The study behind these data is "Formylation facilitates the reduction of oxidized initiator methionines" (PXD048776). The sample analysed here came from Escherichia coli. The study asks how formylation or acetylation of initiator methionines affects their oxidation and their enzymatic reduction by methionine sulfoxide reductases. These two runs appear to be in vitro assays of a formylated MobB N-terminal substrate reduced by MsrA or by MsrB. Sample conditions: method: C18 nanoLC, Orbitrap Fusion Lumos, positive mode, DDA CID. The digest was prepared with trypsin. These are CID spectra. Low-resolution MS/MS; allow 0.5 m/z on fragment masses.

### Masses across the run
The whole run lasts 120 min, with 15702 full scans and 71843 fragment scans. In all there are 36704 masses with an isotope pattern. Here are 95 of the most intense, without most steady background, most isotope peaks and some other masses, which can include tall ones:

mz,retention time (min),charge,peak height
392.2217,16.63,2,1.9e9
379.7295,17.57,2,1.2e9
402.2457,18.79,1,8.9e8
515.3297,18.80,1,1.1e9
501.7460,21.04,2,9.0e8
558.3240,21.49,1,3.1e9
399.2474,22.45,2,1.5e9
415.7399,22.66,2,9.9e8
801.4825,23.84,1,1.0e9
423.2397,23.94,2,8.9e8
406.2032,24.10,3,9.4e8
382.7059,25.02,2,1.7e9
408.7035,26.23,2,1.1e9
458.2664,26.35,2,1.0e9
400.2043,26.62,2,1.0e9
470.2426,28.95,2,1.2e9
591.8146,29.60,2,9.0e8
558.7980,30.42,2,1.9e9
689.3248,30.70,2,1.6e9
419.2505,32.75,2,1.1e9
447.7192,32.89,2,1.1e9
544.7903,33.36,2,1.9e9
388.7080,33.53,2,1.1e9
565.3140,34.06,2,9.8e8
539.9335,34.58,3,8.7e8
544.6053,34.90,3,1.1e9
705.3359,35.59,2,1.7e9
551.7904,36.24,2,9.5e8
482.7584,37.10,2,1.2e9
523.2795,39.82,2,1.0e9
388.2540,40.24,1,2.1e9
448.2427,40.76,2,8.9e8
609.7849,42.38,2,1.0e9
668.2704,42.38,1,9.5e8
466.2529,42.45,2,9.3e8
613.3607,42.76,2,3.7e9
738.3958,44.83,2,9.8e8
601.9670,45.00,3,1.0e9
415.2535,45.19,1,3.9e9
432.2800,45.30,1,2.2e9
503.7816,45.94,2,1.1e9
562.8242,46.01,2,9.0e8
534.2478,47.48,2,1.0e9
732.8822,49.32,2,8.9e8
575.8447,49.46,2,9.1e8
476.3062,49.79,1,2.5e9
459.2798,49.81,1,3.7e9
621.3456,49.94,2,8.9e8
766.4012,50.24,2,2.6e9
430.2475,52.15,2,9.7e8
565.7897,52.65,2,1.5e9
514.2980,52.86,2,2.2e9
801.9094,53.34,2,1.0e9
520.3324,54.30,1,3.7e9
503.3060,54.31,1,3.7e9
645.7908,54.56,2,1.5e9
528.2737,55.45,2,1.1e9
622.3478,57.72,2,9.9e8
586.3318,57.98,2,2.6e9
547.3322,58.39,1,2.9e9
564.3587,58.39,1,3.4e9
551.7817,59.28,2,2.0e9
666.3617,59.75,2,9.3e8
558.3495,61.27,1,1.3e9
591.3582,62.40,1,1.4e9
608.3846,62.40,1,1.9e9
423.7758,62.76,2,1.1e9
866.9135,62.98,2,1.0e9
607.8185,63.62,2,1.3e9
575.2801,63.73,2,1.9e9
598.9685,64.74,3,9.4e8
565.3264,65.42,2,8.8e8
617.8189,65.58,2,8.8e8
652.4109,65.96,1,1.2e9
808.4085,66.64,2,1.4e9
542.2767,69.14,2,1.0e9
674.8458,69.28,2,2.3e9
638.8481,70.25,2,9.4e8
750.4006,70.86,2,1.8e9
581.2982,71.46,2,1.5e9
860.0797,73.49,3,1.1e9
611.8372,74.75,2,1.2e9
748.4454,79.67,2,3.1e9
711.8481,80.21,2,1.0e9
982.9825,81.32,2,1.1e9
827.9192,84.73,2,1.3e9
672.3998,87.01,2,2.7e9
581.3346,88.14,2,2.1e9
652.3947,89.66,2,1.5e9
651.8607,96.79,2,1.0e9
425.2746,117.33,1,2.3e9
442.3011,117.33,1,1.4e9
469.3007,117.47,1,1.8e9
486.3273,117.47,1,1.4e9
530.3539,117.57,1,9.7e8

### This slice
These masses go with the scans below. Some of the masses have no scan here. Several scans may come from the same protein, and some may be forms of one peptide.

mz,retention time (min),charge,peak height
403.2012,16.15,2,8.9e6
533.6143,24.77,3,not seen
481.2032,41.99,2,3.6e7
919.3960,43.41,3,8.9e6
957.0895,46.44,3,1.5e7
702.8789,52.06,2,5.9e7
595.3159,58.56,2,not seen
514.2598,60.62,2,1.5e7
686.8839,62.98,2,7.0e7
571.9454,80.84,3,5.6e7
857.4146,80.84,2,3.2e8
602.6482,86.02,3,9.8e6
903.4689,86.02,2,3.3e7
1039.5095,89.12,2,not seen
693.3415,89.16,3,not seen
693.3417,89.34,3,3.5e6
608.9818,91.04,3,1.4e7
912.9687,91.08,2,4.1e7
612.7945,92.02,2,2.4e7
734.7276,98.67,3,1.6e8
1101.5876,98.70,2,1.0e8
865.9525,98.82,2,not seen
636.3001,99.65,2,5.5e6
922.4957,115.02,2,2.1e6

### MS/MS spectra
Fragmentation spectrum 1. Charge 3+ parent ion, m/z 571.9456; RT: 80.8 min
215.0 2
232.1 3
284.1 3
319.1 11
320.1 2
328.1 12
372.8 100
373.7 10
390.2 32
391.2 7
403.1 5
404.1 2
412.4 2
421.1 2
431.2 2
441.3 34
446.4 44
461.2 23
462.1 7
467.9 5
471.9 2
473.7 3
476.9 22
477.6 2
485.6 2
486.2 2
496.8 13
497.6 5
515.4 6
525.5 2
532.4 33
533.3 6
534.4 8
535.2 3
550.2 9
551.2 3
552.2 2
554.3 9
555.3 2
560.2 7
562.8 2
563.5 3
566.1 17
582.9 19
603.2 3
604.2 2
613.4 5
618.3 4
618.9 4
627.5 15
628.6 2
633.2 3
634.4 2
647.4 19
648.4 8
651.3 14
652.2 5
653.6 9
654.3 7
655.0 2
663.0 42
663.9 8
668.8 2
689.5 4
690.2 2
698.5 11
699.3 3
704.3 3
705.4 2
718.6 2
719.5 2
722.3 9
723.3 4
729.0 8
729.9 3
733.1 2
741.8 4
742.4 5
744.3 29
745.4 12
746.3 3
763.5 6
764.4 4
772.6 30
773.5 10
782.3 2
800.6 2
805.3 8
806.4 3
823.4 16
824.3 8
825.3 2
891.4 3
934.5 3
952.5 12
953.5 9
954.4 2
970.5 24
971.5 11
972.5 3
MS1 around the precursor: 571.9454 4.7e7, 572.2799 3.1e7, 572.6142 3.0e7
Interpretation: GISYETATFPWAASGR
Confidence in the match: 99%
Source protein: Dihydrolipoyl dehydrogenase (lpdA, P0A9P2)
Peaks accounted for:
y2 232.1
y3 319.1
y4 390.2
y5 461.2
y7 744.3
y7^2 372.8
y8 891.4
y8^2 446.4
y9^2 496.8
y10^2 532.4
y11^2 582.9
y13^2 729.0
y14^2 772.6
b4 421.1
b5 550.2
b6 651.3
b7 722.3
b8 823.4
b9 970.5
b10^2 534.4
b11^2 627.5
b12^2 663.0
b13^2 698.5
b6-H2O 633.2
b7-H2O 704.3
b9-H2O^2 476.9
y6 or y12^2 647.4
parent-H2O^3 566.1
y4 13C 391.2
y5 13C 462.1
b5 13C 551.2
b6 13C 652.2
b7-H2O 13C 705.4
b7 13C 723.3
y7 13C 745.4
b8 13C 824.3
b9 13C 971.5

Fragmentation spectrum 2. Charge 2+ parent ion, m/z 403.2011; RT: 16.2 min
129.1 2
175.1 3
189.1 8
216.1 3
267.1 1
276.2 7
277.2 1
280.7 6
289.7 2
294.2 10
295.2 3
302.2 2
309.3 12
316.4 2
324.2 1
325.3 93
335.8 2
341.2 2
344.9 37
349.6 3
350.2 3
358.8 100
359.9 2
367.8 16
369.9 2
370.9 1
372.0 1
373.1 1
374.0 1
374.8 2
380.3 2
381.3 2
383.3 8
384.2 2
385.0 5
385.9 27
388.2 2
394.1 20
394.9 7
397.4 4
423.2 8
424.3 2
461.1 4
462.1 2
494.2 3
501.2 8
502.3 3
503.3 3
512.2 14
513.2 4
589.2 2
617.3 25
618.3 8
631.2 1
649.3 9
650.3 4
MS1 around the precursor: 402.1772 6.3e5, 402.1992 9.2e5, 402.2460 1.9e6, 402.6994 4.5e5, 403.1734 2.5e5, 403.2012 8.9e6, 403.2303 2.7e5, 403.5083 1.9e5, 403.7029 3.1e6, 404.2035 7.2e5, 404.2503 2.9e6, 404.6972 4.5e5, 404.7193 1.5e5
Interpretation: GVHEGHVA
Confidence in the match: 99%
Source protein: Dihydrolipoyl dehydrogenase (lpdA, P0A9P2)
Peaks accounted for:
y2 189.1
y4 383.3
y5 512.2
y6 649.3
y6^2 325.3
b3 294.2
b4 423.2
b6 617.3
b6^2 309.3
b7^2 358.8
y5-H2O 494.2
b3-H2O 276.2
a2 129.1
parent-H2O^2 394.1
y4 13C 384.2
b4 13C 424.3
y5 13C 513.2
b6 13C 618.3
y6 13C 650.3

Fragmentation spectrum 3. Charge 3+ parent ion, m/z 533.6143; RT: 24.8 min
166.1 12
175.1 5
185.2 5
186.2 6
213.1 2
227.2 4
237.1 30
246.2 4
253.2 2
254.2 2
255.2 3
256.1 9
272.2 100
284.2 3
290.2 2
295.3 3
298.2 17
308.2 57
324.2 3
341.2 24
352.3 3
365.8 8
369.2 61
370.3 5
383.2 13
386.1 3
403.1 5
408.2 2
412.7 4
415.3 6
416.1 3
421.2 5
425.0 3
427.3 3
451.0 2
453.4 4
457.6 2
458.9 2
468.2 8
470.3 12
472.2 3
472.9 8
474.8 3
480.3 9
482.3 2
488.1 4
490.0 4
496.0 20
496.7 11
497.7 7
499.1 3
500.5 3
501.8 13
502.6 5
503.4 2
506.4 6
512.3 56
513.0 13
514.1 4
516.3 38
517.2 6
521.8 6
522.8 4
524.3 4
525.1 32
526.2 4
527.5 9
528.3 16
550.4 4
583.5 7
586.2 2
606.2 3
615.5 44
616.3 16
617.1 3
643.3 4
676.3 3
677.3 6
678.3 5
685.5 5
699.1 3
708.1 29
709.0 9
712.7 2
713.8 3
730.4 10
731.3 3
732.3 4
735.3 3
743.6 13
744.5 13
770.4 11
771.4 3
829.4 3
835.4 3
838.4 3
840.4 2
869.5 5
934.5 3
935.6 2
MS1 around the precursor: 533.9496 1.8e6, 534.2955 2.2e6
Interpretation: IAGKPSSEVSM[+15.9949]IHAR
Confidence in the match: 99%
Source protein: Osmotically-inducible putative lipoprotein OsmE (osmE, P0ADB2)
Peaks accounted for:
y1 175.1
y2 246.2
y3 383.2
y5 643.3
y6 730.4
y7 829.4
y11^2 615.5
y13^2 708.1
y14^2 743.6
y14^3 496.0
b2 185.2
b8 770.4
b9 869.5
y6 13C 731.3
b8 13C 771.4

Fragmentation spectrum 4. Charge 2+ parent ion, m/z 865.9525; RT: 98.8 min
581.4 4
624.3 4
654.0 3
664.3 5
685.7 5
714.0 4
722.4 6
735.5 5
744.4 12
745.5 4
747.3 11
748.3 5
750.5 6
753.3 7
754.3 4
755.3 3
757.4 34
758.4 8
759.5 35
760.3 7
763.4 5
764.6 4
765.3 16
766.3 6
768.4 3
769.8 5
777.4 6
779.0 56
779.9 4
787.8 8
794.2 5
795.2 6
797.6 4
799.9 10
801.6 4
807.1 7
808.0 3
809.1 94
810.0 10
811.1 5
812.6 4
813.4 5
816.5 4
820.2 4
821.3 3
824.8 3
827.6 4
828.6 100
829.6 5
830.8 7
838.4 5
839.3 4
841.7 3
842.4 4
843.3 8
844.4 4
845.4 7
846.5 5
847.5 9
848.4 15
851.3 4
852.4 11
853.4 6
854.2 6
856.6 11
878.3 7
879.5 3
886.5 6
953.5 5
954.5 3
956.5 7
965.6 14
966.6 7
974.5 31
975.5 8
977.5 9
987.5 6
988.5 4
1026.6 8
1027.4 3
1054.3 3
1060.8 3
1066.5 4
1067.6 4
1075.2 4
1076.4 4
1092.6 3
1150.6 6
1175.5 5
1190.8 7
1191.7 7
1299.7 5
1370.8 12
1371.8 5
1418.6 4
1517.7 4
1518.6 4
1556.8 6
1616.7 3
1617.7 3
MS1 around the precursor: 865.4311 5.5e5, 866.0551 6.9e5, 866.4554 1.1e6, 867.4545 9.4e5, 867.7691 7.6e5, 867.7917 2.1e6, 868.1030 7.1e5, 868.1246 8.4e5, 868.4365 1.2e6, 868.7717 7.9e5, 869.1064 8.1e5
Interpretation: VIPSIAYTEPEVAWVG
Confidence in the match: 90%
Source protein: Dihydrolipoyl dehydrogenase (lpdA, P0A9P2)
Peaks accounted for:
y7 757.4
y8 886.5
y9 987.5
y10 1150.6
b6 581.4
b7 744.4
b8 845.4
b9 974.5
b12 1299.7
b13 1370.8
b14 1556.8
b9-H2O 956.5
b7 13C 745.5
y7 13C 758.4
b8 13C 846.5
b9 13C 975.5
y9 13C 988.5
b13 13C 1371.8

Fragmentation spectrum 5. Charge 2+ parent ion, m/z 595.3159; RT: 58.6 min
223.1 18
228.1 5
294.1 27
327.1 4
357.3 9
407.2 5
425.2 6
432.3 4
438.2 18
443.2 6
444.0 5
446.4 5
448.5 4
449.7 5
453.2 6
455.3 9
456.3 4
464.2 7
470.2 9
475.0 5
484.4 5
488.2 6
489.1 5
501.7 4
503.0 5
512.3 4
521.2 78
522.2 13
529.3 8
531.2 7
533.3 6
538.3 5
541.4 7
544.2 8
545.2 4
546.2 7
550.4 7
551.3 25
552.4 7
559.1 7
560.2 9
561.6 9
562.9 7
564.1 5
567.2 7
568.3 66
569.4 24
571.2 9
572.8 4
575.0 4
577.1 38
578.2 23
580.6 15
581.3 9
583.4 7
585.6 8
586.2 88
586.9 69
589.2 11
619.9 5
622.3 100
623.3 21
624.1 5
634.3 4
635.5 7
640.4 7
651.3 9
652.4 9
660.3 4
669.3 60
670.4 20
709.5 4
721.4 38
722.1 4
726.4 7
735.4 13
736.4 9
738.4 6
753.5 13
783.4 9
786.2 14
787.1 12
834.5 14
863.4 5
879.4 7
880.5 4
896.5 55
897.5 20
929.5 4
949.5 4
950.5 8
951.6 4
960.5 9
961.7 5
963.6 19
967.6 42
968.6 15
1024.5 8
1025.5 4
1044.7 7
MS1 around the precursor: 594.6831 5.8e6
Interpretation: VINQLTGGLAGM[+15.9949]
Confidence in the match: 99%
Source protein: Dihydrolipoyl dehydrogenase (lpdA, P0A9P2)
Peaks accounted for:
y2 223.1
y3 294.1
y4 407.2
y5 464.2
y6 521.2
y7 622.3
y8 735.4
y9 863.4
b3 327.1
b4 455.3
b5 568.3
b6 669.3
b7 726.4
b8 783.4
b9 896.5
b10 967.6
b4-NH3 438.2
b5-NH3 551.3
b6-H2O 651.3
b6-NH3 652.4
b7-NH3 709.5
b9-NH3 879.4
b10-H2O 949.5
b10-NH3 950.5
parent-H2O^2 586.2
y6 13C 522.2
b5-NH3 13C 552.4
b5 13C 569.4
y7 13C 623.3
b6 13C 670.4
b9-NH3 13C 880.5
b9 13C 897.5
b10-NH3 13C 951.6
b10 13C 968.6

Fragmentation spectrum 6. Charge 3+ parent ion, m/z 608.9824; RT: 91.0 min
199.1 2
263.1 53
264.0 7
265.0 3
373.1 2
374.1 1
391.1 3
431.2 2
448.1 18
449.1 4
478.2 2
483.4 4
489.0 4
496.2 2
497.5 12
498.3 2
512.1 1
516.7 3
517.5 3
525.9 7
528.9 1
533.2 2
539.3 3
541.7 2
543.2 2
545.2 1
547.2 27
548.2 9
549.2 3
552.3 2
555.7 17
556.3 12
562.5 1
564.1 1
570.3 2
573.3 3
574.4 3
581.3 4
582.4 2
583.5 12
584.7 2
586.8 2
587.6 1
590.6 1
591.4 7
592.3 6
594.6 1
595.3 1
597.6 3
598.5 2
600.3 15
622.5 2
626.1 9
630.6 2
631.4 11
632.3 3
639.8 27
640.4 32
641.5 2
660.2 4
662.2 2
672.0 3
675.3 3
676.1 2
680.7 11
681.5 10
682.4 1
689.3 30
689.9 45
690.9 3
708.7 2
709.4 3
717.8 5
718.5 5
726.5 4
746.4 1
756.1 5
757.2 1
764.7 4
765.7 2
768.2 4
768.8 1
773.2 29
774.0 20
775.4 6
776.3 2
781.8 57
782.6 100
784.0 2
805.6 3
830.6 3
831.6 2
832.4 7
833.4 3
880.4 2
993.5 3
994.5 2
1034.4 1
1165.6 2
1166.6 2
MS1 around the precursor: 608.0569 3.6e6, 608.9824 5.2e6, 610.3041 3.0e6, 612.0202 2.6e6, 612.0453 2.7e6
Interpretation: TNVPHIFAIGDIVGQPM[+15.9949]
Confidence in the match: 99%
Source protein: Dihydrolipoyl dehydrogenase (lpdA, P0A9P2)
Peaks accounted for:
y2 263.1
y3 391.1
y4 448.1
y5 547.2
y6 660.2
y7 775.4
y8 832.4
y14^2 756.1
y15^2 805.6
b8 880.4
b9 993.5
b9^2 497.5
b10^2 525.9
b11^2 583.5
b12^2 639.8
b13^2 689.3
b15^2 781.8
b16^2 830.6
b2-NH3 199.1
b13-H2O^2 or b13-NH3^2 680.7
y4 13C 449.1
y5 13C 548.2
y7 13C 776.3
y8 13C 833.4
b9 13C 994.5

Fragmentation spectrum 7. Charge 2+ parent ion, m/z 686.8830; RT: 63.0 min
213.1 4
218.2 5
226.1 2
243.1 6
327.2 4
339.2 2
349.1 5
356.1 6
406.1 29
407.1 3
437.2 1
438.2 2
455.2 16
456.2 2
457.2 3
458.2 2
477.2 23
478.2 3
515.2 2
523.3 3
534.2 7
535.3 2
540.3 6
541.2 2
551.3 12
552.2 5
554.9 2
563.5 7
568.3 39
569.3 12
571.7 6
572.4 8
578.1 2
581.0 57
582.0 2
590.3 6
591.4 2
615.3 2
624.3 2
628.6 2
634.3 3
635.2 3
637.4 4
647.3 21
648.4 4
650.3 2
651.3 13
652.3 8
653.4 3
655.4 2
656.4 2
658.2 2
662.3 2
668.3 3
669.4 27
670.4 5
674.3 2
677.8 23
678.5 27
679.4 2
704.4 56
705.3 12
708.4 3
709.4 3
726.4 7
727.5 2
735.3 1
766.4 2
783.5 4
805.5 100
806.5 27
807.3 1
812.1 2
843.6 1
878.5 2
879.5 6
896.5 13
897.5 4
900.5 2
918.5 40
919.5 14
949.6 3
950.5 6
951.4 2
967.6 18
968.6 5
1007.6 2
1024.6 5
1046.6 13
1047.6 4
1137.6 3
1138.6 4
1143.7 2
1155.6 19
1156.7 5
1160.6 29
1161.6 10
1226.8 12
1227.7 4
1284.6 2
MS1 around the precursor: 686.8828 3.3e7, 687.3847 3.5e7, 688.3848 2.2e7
Compared with scan 5, the neutral mass is about 183.13 Da heavier. Recurring here: that scan's b3, b4, b5, b6, b7, b8, b9 and b10. Shifted by that mass: scan 5's y2 to 406.1 (y4 here), y3 to 477.2 (y5 here), y4 to 590.3 (y6 here), y5 to 647.3 (y7 here), y6 to 704.4 (y8 here).
Interpretation: VINQLTGGLAGMAK
Confidence in the match: 99%
Source protein: Dihydrolipoyl dehydrogenase (lpdA, P0A9P2)
Peaks accounted for:
y2 218.2
y3 349.1
y4 406.1
y5 477.2
y6 590.3
y7 647.3
y8 704.4
y9 805.5
y10 918.5
y11 1046.6
y12 1160.6
y12^2 581.0
y13^2 637.4
b2 213.1
b3 327.2
b4 455.2
b5 568.3
b6 669.4
b7 726.4
b8 783.5
b9 896.5
b10 967.6
b11 1024.6
b12 1155.6
b13 1226.8
b5-NH3 551.3
b6-H2O 651.3
b7-H2O 708.4
b7-NH3 709.4
b9-NH3 879.5
b10-H2O 949.6
b10-NH3 950.5
b12-H2O 1137.6
b12-NH3 1138.6
parent-H2O^2 677.8
y4 13C 407.1
b4 13C 456.2
y5 13C 478.2
b5-NH3 13C 552.2
b5 13C 569.3
y6 13C 591.4
y7 13C 648.4
b6 13C 670.4
y8 13C 705.3
b7 13C 727.5
y9 13C 806.5
b9 13C 897.5
y10 13C 919.5
b10-NH3 13C 951.4
b10 13C 968.6
y11 13C 1047.6
b12 13C 1156.7
y12 13C 1161.6
b13 13C 1227.7

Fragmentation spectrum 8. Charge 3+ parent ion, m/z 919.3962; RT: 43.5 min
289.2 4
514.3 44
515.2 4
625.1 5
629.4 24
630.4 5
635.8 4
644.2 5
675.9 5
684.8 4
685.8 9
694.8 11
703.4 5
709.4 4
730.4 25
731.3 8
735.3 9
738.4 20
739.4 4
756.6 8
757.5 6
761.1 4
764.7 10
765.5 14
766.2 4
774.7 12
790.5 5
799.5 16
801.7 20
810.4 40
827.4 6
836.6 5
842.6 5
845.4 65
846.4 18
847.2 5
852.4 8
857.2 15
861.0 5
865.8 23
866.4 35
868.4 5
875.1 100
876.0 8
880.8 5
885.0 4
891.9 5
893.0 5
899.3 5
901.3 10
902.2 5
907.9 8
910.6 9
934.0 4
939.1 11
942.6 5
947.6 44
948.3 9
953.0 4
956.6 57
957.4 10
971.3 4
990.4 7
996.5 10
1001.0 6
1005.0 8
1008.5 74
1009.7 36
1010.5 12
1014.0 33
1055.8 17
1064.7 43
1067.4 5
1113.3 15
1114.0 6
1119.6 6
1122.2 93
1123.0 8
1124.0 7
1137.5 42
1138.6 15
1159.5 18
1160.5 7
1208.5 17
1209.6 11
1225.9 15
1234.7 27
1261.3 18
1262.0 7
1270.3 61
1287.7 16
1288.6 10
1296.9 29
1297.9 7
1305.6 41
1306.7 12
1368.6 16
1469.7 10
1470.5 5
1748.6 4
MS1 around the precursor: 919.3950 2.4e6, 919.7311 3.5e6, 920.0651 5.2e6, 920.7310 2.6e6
Interpretation: DDTGHVINSGYQTC[+57.0215]AEYDTDPQAAK
Confidence in the match: 99%
Source protein: Osmotically-inducible putative lipoprotein OsmE (osmE, P0ADB2)
Peaks accounted for:
y3 289.2
y5 514.3
y6 629.4
y7 730.4
y8 845.4
y9 1008.5
y10 1137.5
y11 1208.5
y12 1368.6
y12^2 684.8
y13 1469.7
y13^2 735.3
y14^2 799.5
y17^2 953.0
b7 738.4
b8 852.4
b10 996.5
b11 1159.5
b12 1287.7
b12^2 644.2
b13^2 694.8
b14^2 774.7
b15^2 810.4
b16 1748.6
b16^2 875.1
b17^2 956.6
b18^2 1014.0
b19^2 1064.7
b20^2 1122.2
b22^2 1234.7
b23^2 1270.3
b24^2 1305.6
y8-H2O 827.4
y9-H2O 990.4
y10-H2O 1119.6
y12-H2O^2 675.9
y18-H2O^2 1001.0
b13-H2O^2 685.8
b16-H2O^2 865.8
b17-H2O^2 947.6
b18-H2O^2 1005.0
b23-H2O^2 1261.3
y5 13C 515.2
y6 13C 630.4
y7 13C 731.3
b7 13C 739.4
y8 13C 846.4
y9 13C 1009.7
y10 13C 1138.6
b11 13C 1160.5
y11 13C 1209.6
b12 13C 1288.6
y13 13C 1470.5

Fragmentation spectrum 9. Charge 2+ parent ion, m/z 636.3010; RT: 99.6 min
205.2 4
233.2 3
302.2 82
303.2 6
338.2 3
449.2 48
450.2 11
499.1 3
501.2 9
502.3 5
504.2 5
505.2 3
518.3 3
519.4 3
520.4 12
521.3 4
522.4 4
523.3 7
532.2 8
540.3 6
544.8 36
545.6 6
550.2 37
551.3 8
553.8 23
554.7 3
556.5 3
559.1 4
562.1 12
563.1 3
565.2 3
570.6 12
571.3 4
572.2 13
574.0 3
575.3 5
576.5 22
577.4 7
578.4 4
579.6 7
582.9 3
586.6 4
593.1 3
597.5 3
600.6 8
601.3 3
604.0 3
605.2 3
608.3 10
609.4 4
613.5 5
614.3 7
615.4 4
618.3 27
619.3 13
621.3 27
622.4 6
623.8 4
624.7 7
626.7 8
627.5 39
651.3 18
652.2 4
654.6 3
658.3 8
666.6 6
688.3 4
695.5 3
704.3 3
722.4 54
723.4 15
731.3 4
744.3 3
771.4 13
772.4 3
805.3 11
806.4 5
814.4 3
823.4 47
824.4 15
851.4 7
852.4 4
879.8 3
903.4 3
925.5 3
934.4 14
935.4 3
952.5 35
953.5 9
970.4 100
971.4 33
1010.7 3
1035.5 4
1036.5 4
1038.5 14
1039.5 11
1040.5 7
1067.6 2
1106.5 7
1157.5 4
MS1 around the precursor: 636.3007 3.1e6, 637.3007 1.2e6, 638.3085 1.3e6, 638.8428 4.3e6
Against scan 1, the neutral mass is about 442.23 Da lighter. The peaks in common include that scan's b6, b8 and b9. Shifted by that mass: that scan's y7 to 302.2 (y2 here), y8 to 449.2 (y3 here).
Interpretation: GISYETATFPW
Confidence in the match: 99%
Source protein: Dihydrolipoyl dehydrogenase (lpdA, P0A9P2)
Peaks accounted for:
y1 205.2
y2 302.2
y3 449.2
y5 621.3
y6 722.4
y7 851.4
b6 651.3
b8 823.4
b9 970.4
b10 1067.6
b8-H2O 805.3
b9-H2O 952.5
b5-H2O or y4-H2O 532.2
y4 or b5 550.2
parent-H2O^2 627.5
y3 13C 450.2
y5 13C 622.4
b6 13C 652.2
y6 13C 723.4
b8-H2O 13C 806.4
b8 13C 824.4
y7 13C 852.4
b9-H2O 13C 953.5
b9 13C 971.4

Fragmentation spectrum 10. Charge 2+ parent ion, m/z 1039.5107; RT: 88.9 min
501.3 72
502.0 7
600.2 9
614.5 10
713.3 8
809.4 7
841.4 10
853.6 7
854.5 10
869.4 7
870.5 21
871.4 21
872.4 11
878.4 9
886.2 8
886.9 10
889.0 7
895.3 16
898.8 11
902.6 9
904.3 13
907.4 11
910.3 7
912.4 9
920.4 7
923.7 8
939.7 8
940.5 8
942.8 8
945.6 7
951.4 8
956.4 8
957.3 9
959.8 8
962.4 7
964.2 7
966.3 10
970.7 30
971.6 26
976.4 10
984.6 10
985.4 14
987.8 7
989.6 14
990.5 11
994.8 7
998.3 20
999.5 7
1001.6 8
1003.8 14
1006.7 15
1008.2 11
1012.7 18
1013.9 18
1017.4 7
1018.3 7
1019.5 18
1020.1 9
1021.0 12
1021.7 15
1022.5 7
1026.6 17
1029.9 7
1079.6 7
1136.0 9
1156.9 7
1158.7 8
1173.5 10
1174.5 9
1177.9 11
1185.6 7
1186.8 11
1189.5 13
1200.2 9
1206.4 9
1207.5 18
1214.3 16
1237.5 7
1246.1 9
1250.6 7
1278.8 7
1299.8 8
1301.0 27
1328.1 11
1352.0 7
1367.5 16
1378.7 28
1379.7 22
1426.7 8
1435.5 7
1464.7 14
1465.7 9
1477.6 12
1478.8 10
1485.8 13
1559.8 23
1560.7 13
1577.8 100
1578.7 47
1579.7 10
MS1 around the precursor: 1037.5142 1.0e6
Interpretation: GSQIDVVEM[+15.9949]FDQVIPAADK
Confidence in the match: 99%
Source protein: Dihydrolipoyl dehydrogenase (lpdA, P0A9P2)
Peaks accounted for:
y6 614.5
y7 713.3
y8 841.4
y9 956.4
y11 1250.6
y12 1379.7
y13 1478.8
y14 1577.8
b6 600.2
b11 1237.5
b13 1464.7
y5 or b5 501.3
b14-H2O or y14-H2O 1559.8
b13 13C 1465.7
y14 13C 1578.7

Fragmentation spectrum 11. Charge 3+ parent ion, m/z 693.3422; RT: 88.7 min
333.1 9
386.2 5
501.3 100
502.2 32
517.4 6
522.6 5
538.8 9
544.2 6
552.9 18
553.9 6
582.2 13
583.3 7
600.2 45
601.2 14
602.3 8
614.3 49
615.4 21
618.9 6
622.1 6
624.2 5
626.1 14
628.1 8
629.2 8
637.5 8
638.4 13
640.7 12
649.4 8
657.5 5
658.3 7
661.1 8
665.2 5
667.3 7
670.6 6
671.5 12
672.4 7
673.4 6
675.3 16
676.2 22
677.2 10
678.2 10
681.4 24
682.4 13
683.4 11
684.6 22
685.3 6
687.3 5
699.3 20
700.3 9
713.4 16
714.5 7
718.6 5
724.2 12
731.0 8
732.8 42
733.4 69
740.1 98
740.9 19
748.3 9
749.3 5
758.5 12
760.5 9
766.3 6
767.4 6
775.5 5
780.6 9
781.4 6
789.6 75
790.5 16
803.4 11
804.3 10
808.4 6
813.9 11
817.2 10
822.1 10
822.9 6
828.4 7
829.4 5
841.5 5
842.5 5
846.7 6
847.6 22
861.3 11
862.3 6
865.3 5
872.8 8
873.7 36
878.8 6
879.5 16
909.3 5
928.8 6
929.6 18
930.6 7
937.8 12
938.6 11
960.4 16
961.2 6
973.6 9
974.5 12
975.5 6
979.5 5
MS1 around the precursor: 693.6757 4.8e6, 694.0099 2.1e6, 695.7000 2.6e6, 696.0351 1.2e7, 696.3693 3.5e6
The same neutral mass as scan 10, in a different charge state and at about the same time. Shared peaks include scan 10's b6, y6, y7 and y8.
Interpretation: GSQIDVVEM[+15.9949]FDQVIPAADK
Confidence in the match: 99%
Source protein: Dihydrolipoyl dehydrogenase (lpdA, P0A9P2)
Peaks accounted for:
y3 333.1
y6 614.3
y7 713.4
y8 841.5
y11^2 626.1
y13^2 740.1
b6 600.2
b7 699.3
b8 828.4
b13^2 732.8
b16^2 873.7
y5 or b5 501.3
y14^2 or b14^2 789.6
b6 13C 601.2
y6 13C 615.4
b7 13C 700.3
y7 13C 714.5

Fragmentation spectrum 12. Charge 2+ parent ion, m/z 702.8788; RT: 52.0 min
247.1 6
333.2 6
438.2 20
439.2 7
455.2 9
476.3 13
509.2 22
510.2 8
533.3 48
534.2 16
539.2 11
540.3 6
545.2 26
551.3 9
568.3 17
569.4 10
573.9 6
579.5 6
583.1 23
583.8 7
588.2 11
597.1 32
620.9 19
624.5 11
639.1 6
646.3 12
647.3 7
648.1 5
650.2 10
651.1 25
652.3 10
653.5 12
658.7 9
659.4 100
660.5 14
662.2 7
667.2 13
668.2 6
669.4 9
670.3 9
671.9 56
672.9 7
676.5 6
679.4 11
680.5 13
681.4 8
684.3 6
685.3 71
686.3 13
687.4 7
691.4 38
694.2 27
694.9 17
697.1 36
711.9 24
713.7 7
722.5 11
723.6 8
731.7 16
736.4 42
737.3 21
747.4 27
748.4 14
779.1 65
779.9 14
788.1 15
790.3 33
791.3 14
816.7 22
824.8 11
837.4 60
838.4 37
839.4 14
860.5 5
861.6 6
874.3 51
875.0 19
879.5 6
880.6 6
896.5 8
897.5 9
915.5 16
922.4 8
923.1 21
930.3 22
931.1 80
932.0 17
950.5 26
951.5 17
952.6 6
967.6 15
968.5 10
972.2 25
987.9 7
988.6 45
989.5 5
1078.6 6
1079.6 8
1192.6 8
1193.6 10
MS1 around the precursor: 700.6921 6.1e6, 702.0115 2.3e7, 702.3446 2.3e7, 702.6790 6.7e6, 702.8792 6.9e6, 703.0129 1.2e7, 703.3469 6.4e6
Against scan 7, the neutral mass is about 31.99 Da heavier. The peaks in common include scan 7's b4, b5, b6, b9 and b10. Shifted by that mass: that scan's y5 to 509.2, y7 to 679.4, y8 to 736.4, y9 to 837.4, y10 to 950.5.
Interpretation: VINQLTGGLAGM[+31.9898]AK
Confidence in the match: 90%
Source protein: Dihydrolipoyl dehydrogenase (lpdA, P0A9P2)
Peaks accounted for:
y5 509.2
y7 679.4
y8 736.4
y9 837.4
y10 950.5
y11 1078.6
y12 1192.6
y12^2 597.1
y13^2 653.5
b4 455.2
b5 568.3
b6 669.4
b9 896.5
b10 967.6
y7-NH3 662.2
b5-NH3 551.3
b6-NH3 652.3
b9-NH3 879.5
y4 or b4-NH3 438.2
parent-H2O^2 694.2
y5 13C 510.2
y8 13C 737.3
y9 13C 838.4
y10 13C 951.5
b10 13C 968.5

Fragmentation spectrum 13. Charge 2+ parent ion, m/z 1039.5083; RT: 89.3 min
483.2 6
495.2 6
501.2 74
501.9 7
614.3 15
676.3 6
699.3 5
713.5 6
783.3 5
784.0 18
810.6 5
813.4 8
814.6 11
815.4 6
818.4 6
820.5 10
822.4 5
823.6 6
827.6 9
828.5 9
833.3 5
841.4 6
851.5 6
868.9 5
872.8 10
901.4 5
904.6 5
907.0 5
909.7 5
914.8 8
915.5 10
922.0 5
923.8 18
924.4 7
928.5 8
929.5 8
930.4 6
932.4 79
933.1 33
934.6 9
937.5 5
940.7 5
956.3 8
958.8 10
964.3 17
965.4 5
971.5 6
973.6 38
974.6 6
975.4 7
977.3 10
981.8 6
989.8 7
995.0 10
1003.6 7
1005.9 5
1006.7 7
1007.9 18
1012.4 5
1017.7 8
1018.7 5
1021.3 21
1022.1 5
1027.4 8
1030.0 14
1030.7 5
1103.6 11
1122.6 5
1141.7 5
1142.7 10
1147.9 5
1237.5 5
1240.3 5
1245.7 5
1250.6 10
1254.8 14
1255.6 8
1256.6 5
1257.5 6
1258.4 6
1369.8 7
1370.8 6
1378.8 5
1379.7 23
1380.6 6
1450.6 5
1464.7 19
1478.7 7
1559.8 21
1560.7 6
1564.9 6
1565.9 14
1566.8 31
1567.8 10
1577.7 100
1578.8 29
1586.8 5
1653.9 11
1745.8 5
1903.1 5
Same neutral mass as scan 11, in a different charge state. Shared peaks include scan 11's b7, b8, y6, y7 and y8.
Interpretation: GSQIDVVEM[+15.9949]FDQVIPAADK
Confidence in the match: 99%
Source protein: Dihydrolipoyl dehydrogenase (lpdA, P0A9P2)
Peaks accounted for:
y6 614.3
y7 713.5
y8 841.4
y10 1103.6
y11 1250.6
y12 1379.7
y13 1478.7
y14 1577.7
b7 699.3
b8 828.5
b9 975.4
b10 1122.6
b11 1237.5
b13 1464.7
b16 1745.8
y5 or b5 501.2
b14-H2O or y14-H2O 1559.8
parent-H2O^2 1030.7
y12 13C 1380.6
y14 13C 1578.8

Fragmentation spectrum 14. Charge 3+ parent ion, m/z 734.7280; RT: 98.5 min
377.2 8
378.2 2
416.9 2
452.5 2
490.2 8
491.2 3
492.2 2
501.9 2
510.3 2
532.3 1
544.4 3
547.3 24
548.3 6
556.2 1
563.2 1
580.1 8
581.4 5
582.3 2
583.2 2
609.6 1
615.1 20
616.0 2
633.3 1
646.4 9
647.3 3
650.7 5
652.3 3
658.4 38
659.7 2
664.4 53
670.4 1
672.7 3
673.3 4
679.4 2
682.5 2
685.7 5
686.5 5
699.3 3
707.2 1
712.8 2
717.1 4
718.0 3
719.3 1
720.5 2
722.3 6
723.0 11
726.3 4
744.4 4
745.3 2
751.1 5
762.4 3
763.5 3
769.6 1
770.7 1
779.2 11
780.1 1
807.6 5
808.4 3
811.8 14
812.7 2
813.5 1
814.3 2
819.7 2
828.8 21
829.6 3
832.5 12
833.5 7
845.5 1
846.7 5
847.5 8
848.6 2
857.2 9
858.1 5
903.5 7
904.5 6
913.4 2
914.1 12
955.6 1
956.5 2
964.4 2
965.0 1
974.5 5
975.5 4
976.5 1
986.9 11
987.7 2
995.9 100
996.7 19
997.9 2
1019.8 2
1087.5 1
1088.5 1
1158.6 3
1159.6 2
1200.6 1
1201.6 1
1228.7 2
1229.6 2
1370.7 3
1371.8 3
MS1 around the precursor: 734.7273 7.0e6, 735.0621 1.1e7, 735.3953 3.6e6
Compared with scan 4, this peptide measures about 471.27 Da heavier. Recurring here: scan 4's b6, b7, b9 and b13. Moved by the same mass: scan 4's y7 to 1228.7 (y11 here).
Interpretation: VIPSIAYTEPEVAWVGLTEK
Confidence in the match: 99%
Source protein: Dihydrolipoyl dehydrogenase (lpdA, P0A9P2)
Peaks accounted for:
y3 377.2
y4 490.2
y5 547.3
y6 646.4
y7 832.5
y11 1228.7
y11^2 615.1
y12^2 679.4
y14^2 811.8
y18^2 995.9
b6 581.4
b7 744.4
b9 974.5
b11 1200.6
b13 1370.7
b14^2 779.2
b15^2 828.8
b16^2 857.2
b9-H2O 956.5
y18-H2O^2 or y18-NH3^2 986.9
y3 13C 378.2
y4 13C 491.2
y5 13C 548.3
b6 13C 582.3
y6 13C 647.3
y7 13C 833.5
b9 13C 975.5
y11 13C 1229.6
b13 13C 1371.8

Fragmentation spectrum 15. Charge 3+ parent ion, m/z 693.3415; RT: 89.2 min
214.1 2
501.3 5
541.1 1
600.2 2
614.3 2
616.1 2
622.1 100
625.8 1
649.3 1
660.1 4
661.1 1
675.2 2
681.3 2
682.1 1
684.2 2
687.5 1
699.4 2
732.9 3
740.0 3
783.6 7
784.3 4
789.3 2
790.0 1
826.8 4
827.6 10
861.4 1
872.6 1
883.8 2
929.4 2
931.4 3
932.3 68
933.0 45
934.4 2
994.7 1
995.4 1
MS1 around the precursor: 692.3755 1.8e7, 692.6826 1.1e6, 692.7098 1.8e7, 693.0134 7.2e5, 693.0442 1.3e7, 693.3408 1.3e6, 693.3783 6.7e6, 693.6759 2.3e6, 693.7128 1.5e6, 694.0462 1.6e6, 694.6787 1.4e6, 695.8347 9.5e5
Same precursor as scan 11. The peaks in common include that scan's b7, b13^2, y6 and y13^2.
Interpretation: GSQIDVVEM[+15.9949]FDQVIPAADK
Confidence in the match: 90%
Source protein: Dihydrolipoyl dehydrogenase (lpdA, P0A9P2)
Peaks accounted for:
y6 614.3
y13^2 740.0
b7 699.4
b13^2 732.9

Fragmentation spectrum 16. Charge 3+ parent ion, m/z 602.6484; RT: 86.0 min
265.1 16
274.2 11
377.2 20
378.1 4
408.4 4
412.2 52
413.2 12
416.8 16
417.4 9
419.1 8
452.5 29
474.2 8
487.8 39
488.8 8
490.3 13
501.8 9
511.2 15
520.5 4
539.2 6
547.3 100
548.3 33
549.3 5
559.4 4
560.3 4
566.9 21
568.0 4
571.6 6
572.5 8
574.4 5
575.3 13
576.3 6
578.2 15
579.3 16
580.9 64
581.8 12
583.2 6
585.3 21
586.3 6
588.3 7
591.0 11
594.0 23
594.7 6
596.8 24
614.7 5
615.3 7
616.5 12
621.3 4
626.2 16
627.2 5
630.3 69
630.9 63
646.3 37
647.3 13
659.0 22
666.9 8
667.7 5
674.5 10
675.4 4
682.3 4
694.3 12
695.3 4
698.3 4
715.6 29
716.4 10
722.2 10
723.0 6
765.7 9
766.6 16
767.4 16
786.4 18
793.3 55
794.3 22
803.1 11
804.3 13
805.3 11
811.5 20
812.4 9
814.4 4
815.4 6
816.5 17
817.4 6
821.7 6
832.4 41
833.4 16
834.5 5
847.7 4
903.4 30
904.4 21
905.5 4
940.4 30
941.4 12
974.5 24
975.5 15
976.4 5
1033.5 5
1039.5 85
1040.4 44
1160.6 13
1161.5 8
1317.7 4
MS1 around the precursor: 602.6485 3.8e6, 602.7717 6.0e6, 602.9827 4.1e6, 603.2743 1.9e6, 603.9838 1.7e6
Against scan 14, this peptide measures about 396.24 Da lighter. The peaks in common include that scan's y3, y4, y5, y6, y7 and y14^2. Shifted by that mass, divided by the ion's charge: scan 14's b9 to 578.2 (b5 here), b11 to 804.3 (b7 here), b13 to 974.5 (b9 here), b14^2 to 580.9 (b10^2 here), b15^2 to 630.3 (b11^2 here).
Interpretation: IAYTEPEVAWVGLTEK
Confidence in the match: 99%
Source protein: Dihydrolipoyl dehydrogenase (lpdA, P0A9P2)
Peaks accounted for:
y3 377.2
y4 490.3
y5 547.3
y5^2 274.2
y6 646.3
y7 832.4
y7^2 416.8
y9^2 501.8
y14^2 811.5
b5 578.2
b7 804.3
b9 974.5
b9^2 487.8
b10 1160.6
b10^2 580.9
b11^2 630.3
b12^2 659.0
b13^2 715.6
y7-H2O 814.4
b7-H2O 786.4
b11-H2O^2 621.3
y8^2 or b8^2 452.5
y8 or b8 903.4
parent-H2O^3 596.8
y3 13C 378.1
y5 13C 548.3
y7 13C 833.4
b9 13C 975.5
b10 13C 1161.5

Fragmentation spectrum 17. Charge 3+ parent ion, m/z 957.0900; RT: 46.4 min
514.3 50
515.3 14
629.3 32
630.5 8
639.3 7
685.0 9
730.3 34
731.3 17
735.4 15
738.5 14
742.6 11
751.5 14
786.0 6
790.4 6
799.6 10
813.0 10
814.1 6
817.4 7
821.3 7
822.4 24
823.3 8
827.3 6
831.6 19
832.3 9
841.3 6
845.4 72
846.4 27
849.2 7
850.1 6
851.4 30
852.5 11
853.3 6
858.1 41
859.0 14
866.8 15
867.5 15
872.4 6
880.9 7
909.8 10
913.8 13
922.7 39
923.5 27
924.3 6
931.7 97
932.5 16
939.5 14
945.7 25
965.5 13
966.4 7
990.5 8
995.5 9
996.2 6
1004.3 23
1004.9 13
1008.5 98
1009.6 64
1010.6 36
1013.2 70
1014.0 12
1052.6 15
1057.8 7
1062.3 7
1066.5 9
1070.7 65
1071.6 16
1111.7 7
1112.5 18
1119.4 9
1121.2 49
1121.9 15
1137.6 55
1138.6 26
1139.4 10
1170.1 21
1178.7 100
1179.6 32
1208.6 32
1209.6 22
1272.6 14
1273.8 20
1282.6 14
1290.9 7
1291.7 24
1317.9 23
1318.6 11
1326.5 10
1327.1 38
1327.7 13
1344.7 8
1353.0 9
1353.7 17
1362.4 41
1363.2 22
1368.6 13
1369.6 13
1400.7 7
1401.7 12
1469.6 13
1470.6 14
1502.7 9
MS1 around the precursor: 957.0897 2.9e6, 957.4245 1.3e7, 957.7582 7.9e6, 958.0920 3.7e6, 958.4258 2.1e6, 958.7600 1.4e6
Compared with scan 8, this peptide measures about 113.08 Da heavier. The peaks in common include scan 8's y9, y10, y11, y12, y12^2, y13, y13^2 and y14^2. Shifted by that mass, divided by the ion's charge: scan 8's b7 to 851.4 (b8 here), b8 to 965.5 (b9 here), b11 to 1272.6 (b12 here), b12 to 1400.7 (b13 here), b13^2 to 751.5 (b14^2 here).
Interpretation: LDDTGHVINSGYQTC[+57.0215]AEYDTDPQAAK
Confidence in the match: 99%
Source protein: Osmotically-inducible putative lipoprotein OsmE (osmE, P0ADB2)
Peaks accounted for:
y5 514.3
y6 629.3
y7 730.3
y8 845.4
y9 1008.5
y10 1137.6
y11 1208.6
y12 1368.6
y12^2 685.0
y13 1469.6
y13^2 735.4
y14^2 799.6
y15^2 880.9
y19^2 1066.5
b6 639.3
b7 738.5
b8 851.4
b9 965.5
b10 1052.6
b12 1272.6
b13 1400.7
b14^2 751.5
b15^2 831.6
b17^2 931.7
b18^2 1013.2
b19^2 1070.7
b20^2 1121.2
b21^2 1178.7
b25^2 1362.4
y9-H2O 990.5
b15-H2O^2 822.4
b16-H2O^2 858.1
b17-H2O^2 922.7
y5 13C 515.3
y6 13C 630.5
y7 13C 731.3
y8 13C 846.4
b8 13C 852.5
b9 13C 966.4
y9 13C 1009.6
y10 13C 1138.6
y11 13C 1209.6
y12 13C 1369.6
y13 13C 1470.6

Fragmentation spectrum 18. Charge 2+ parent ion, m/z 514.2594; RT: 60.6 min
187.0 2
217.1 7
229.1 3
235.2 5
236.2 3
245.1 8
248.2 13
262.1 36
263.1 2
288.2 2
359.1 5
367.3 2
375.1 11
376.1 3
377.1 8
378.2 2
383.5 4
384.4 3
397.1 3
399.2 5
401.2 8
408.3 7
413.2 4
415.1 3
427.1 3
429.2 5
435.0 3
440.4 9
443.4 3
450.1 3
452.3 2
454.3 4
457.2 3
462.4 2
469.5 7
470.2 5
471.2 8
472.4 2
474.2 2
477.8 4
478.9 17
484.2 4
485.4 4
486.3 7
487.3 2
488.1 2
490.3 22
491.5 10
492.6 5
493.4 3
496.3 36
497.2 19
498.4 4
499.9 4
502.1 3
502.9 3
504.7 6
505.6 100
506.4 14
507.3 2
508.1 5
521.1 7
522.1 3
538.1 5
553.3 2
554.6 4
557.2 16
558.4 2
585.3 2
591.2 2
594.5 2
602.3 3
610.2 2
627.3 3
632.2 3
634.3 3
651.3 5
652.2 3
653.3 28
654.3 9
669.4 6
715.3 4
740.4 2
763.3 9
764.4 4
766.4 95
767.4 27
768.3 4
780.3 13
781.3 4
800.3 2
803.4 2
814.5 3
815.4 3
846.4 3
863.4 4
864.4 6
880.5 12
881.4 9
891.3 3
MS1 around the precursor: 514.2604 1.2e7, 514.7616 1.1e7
Interpretation: FNLM[+31.9898]LETK
Confidence in the match: 90%
Source protein: Dihydrolipoyl dehydrogenase (lpdA, P0A9P2)
Peaks accounted for:
y2 248.2
y3 377.1
y4 490.3
y5 653.3
y6 766.4
y7 880.5
b2 262.1
b3 375.1
b5 651.3
b6 780.3
b7 881.4
b2-NH3 245.1
b6-NH3 763.3
b7-NH3 864.4
parent-H2O^2 505.6
b3 13C 376.1
y3 13C 378.2
y4 13C 491.5
y5 13C 654.3
b6-NH3 13C 764.4
y6 13C 767.4
b6 13C 781.3

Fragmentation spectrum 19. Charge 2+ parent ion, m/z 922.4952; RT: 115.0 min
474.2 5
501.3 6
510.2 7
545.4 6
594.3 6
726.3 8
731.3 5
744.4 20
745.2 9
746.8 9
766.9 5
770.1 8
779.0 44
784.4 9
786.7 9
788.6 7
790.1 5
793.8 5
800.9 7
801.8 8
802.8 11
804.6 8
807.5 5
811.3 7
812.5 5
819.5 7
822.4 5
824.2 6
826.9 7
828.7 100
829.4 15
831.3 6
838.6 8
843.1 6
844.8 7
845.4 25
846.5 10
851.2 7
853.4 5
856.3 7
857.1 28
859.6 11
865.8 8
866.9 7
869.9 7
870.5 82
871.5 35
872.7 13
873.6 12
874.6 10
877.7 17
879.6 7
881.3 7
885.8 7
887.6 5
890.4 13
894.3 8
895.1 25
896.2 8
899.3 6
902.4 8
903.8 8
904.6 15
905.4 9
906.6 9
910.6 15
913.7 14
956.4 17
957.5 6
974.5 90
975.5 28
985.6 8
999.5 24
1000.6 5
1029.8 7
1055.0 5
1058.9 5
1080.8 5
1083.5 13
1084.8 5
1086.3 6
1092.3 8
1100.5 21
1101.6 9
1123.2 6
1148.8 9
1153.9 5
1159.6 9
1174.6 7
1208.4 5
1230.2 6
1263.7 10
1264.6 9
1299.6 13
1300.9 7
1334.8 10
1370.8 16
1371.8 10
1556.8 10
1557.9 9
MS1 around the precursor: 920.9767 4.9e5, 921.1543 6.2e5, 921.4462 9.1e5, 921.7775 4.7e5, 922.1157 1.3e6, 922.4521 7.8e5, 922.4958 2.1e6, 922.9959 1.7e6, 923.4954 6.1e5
Compared with scan 4, the neutral mass is about 113.09 Da heavier. Shared peaks include that scan's b7, b8, b9, b12, b13 and b14. Shifted by that mass: scan 4's y7 to 870.5 (y8 here), y8 to 999.5 (y9 here), y9 to 1100.5 (y10 here), y10 to 1263.7 (y11 here).
Interpretation: VIPSIAYTEPEVAWVGL
Confidence in the match: 99%
Source protein: Dihydrolipoyl dehydrogenase (lpdA, P0A9P2)
Peaks accounted for:
y4 474.2
y5 545.4
y8 870.5
y9 999.5
y10 1100.5
y11 1263.7
y12 1334.8
b5 510.2
b7 744.4
b8 845.4
b9 974.5
b12 1299.6
b13 1370.8
b14 1556.8
b7-H2O 726.3
b9-H2O 956.4
parent-H2O^2 913.7
b8 13C 846.5
y8 13C 871.5
b9-H2O 13C 957.5
b9 13C 975.5
y9 13C 1000.6
y10 13C 1101.6
y11 13C 1264.6
b13 13C 1371.8
b14 13C 1557.9

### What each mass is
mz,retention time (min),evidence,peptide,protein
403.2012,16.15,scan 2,GVHEGHVA,lpdA
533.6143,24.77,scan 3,IAGKPSSEVSM[+15.9949]IHAR,osmE
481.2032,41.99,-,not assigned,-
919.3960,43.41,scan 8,DDTGHVINSGYQTC[+57.0215]AEYDTDPQAAK,osmE
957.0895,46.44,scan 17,LDDTGHVINSGYQTC[+57.0215]AEYDTDPQAAK,osmE
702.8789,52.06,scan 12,VINQLTGGLAGM[+31.9898]AK,lpdA
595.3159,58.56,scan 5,VINQLTGGLAGM[+15.9949],lpdA
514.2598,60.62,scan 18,FNLM[+31.9898]LETK,lpdA
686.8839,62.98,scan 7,VINQLTGGLAGMAK,lpdA
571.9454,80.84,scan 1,GISYETATFPWAASGR,lpdA
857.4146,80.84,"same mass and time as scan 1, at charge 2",GISYETATFPWAASGR,lpdA
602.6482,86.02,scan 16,IAYTEPEVAWVGLTEK,lpdA
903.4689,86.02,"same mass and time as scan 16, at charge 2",IAYTEPEVAWVGLTEK,lpdA
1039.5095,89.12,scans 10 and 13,GSQIDVVEM[+15.9949]FDQVIPAADK,lpdA
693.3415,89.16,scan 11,GSQIDVVEM[+15.9949]FDQVIPAADK,lpdA
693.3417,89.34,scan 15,GSQIDVVEM[+15.9949]FDQVIPAADK,lpdA
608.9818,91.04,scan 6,TNVPHIFAIGDIVGQPM[+15.9949],lpdA
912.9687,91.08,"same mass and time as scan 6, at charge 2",TNVPHIFAIGDIVGQPM[+15.9949],lpdA
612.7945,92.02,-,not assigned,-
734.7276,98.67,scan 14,VIPSIAYTEPEVAWVGLTEK,lpdA
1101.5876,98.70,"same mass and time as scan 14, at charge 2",VIPSIAYTEPEVAWVGLTEK,lpdA
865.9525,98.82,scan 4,VIPSIAYTEPEVAWVG,lpdA
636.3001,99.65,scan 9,GISYETATFPW,lpdA
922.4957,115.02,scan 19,VIPSIAYTEPEVAWVGL,lpdA

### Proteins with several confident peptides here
- Scans 1, 2, 4, 5, 6, 7, 9, 10, 11, 12, 13, 14, 15, 16, 18 and 19: 12 peptides of Dihydrolipoyl dehydrogenase (lpdA, P0A9P2). These scans cover residues 93-106, 198-216, 230-237, 303-319, 324-331, 346-365 and 371-386 of its 474 residues.
- Scans 3, 8 and 17: 3 peptides of Osmotically-inducible putative lipoprotein OsmE (osmE, P0ADB2). These scans cover residues 51-65 and 87-112 of its 112 residues.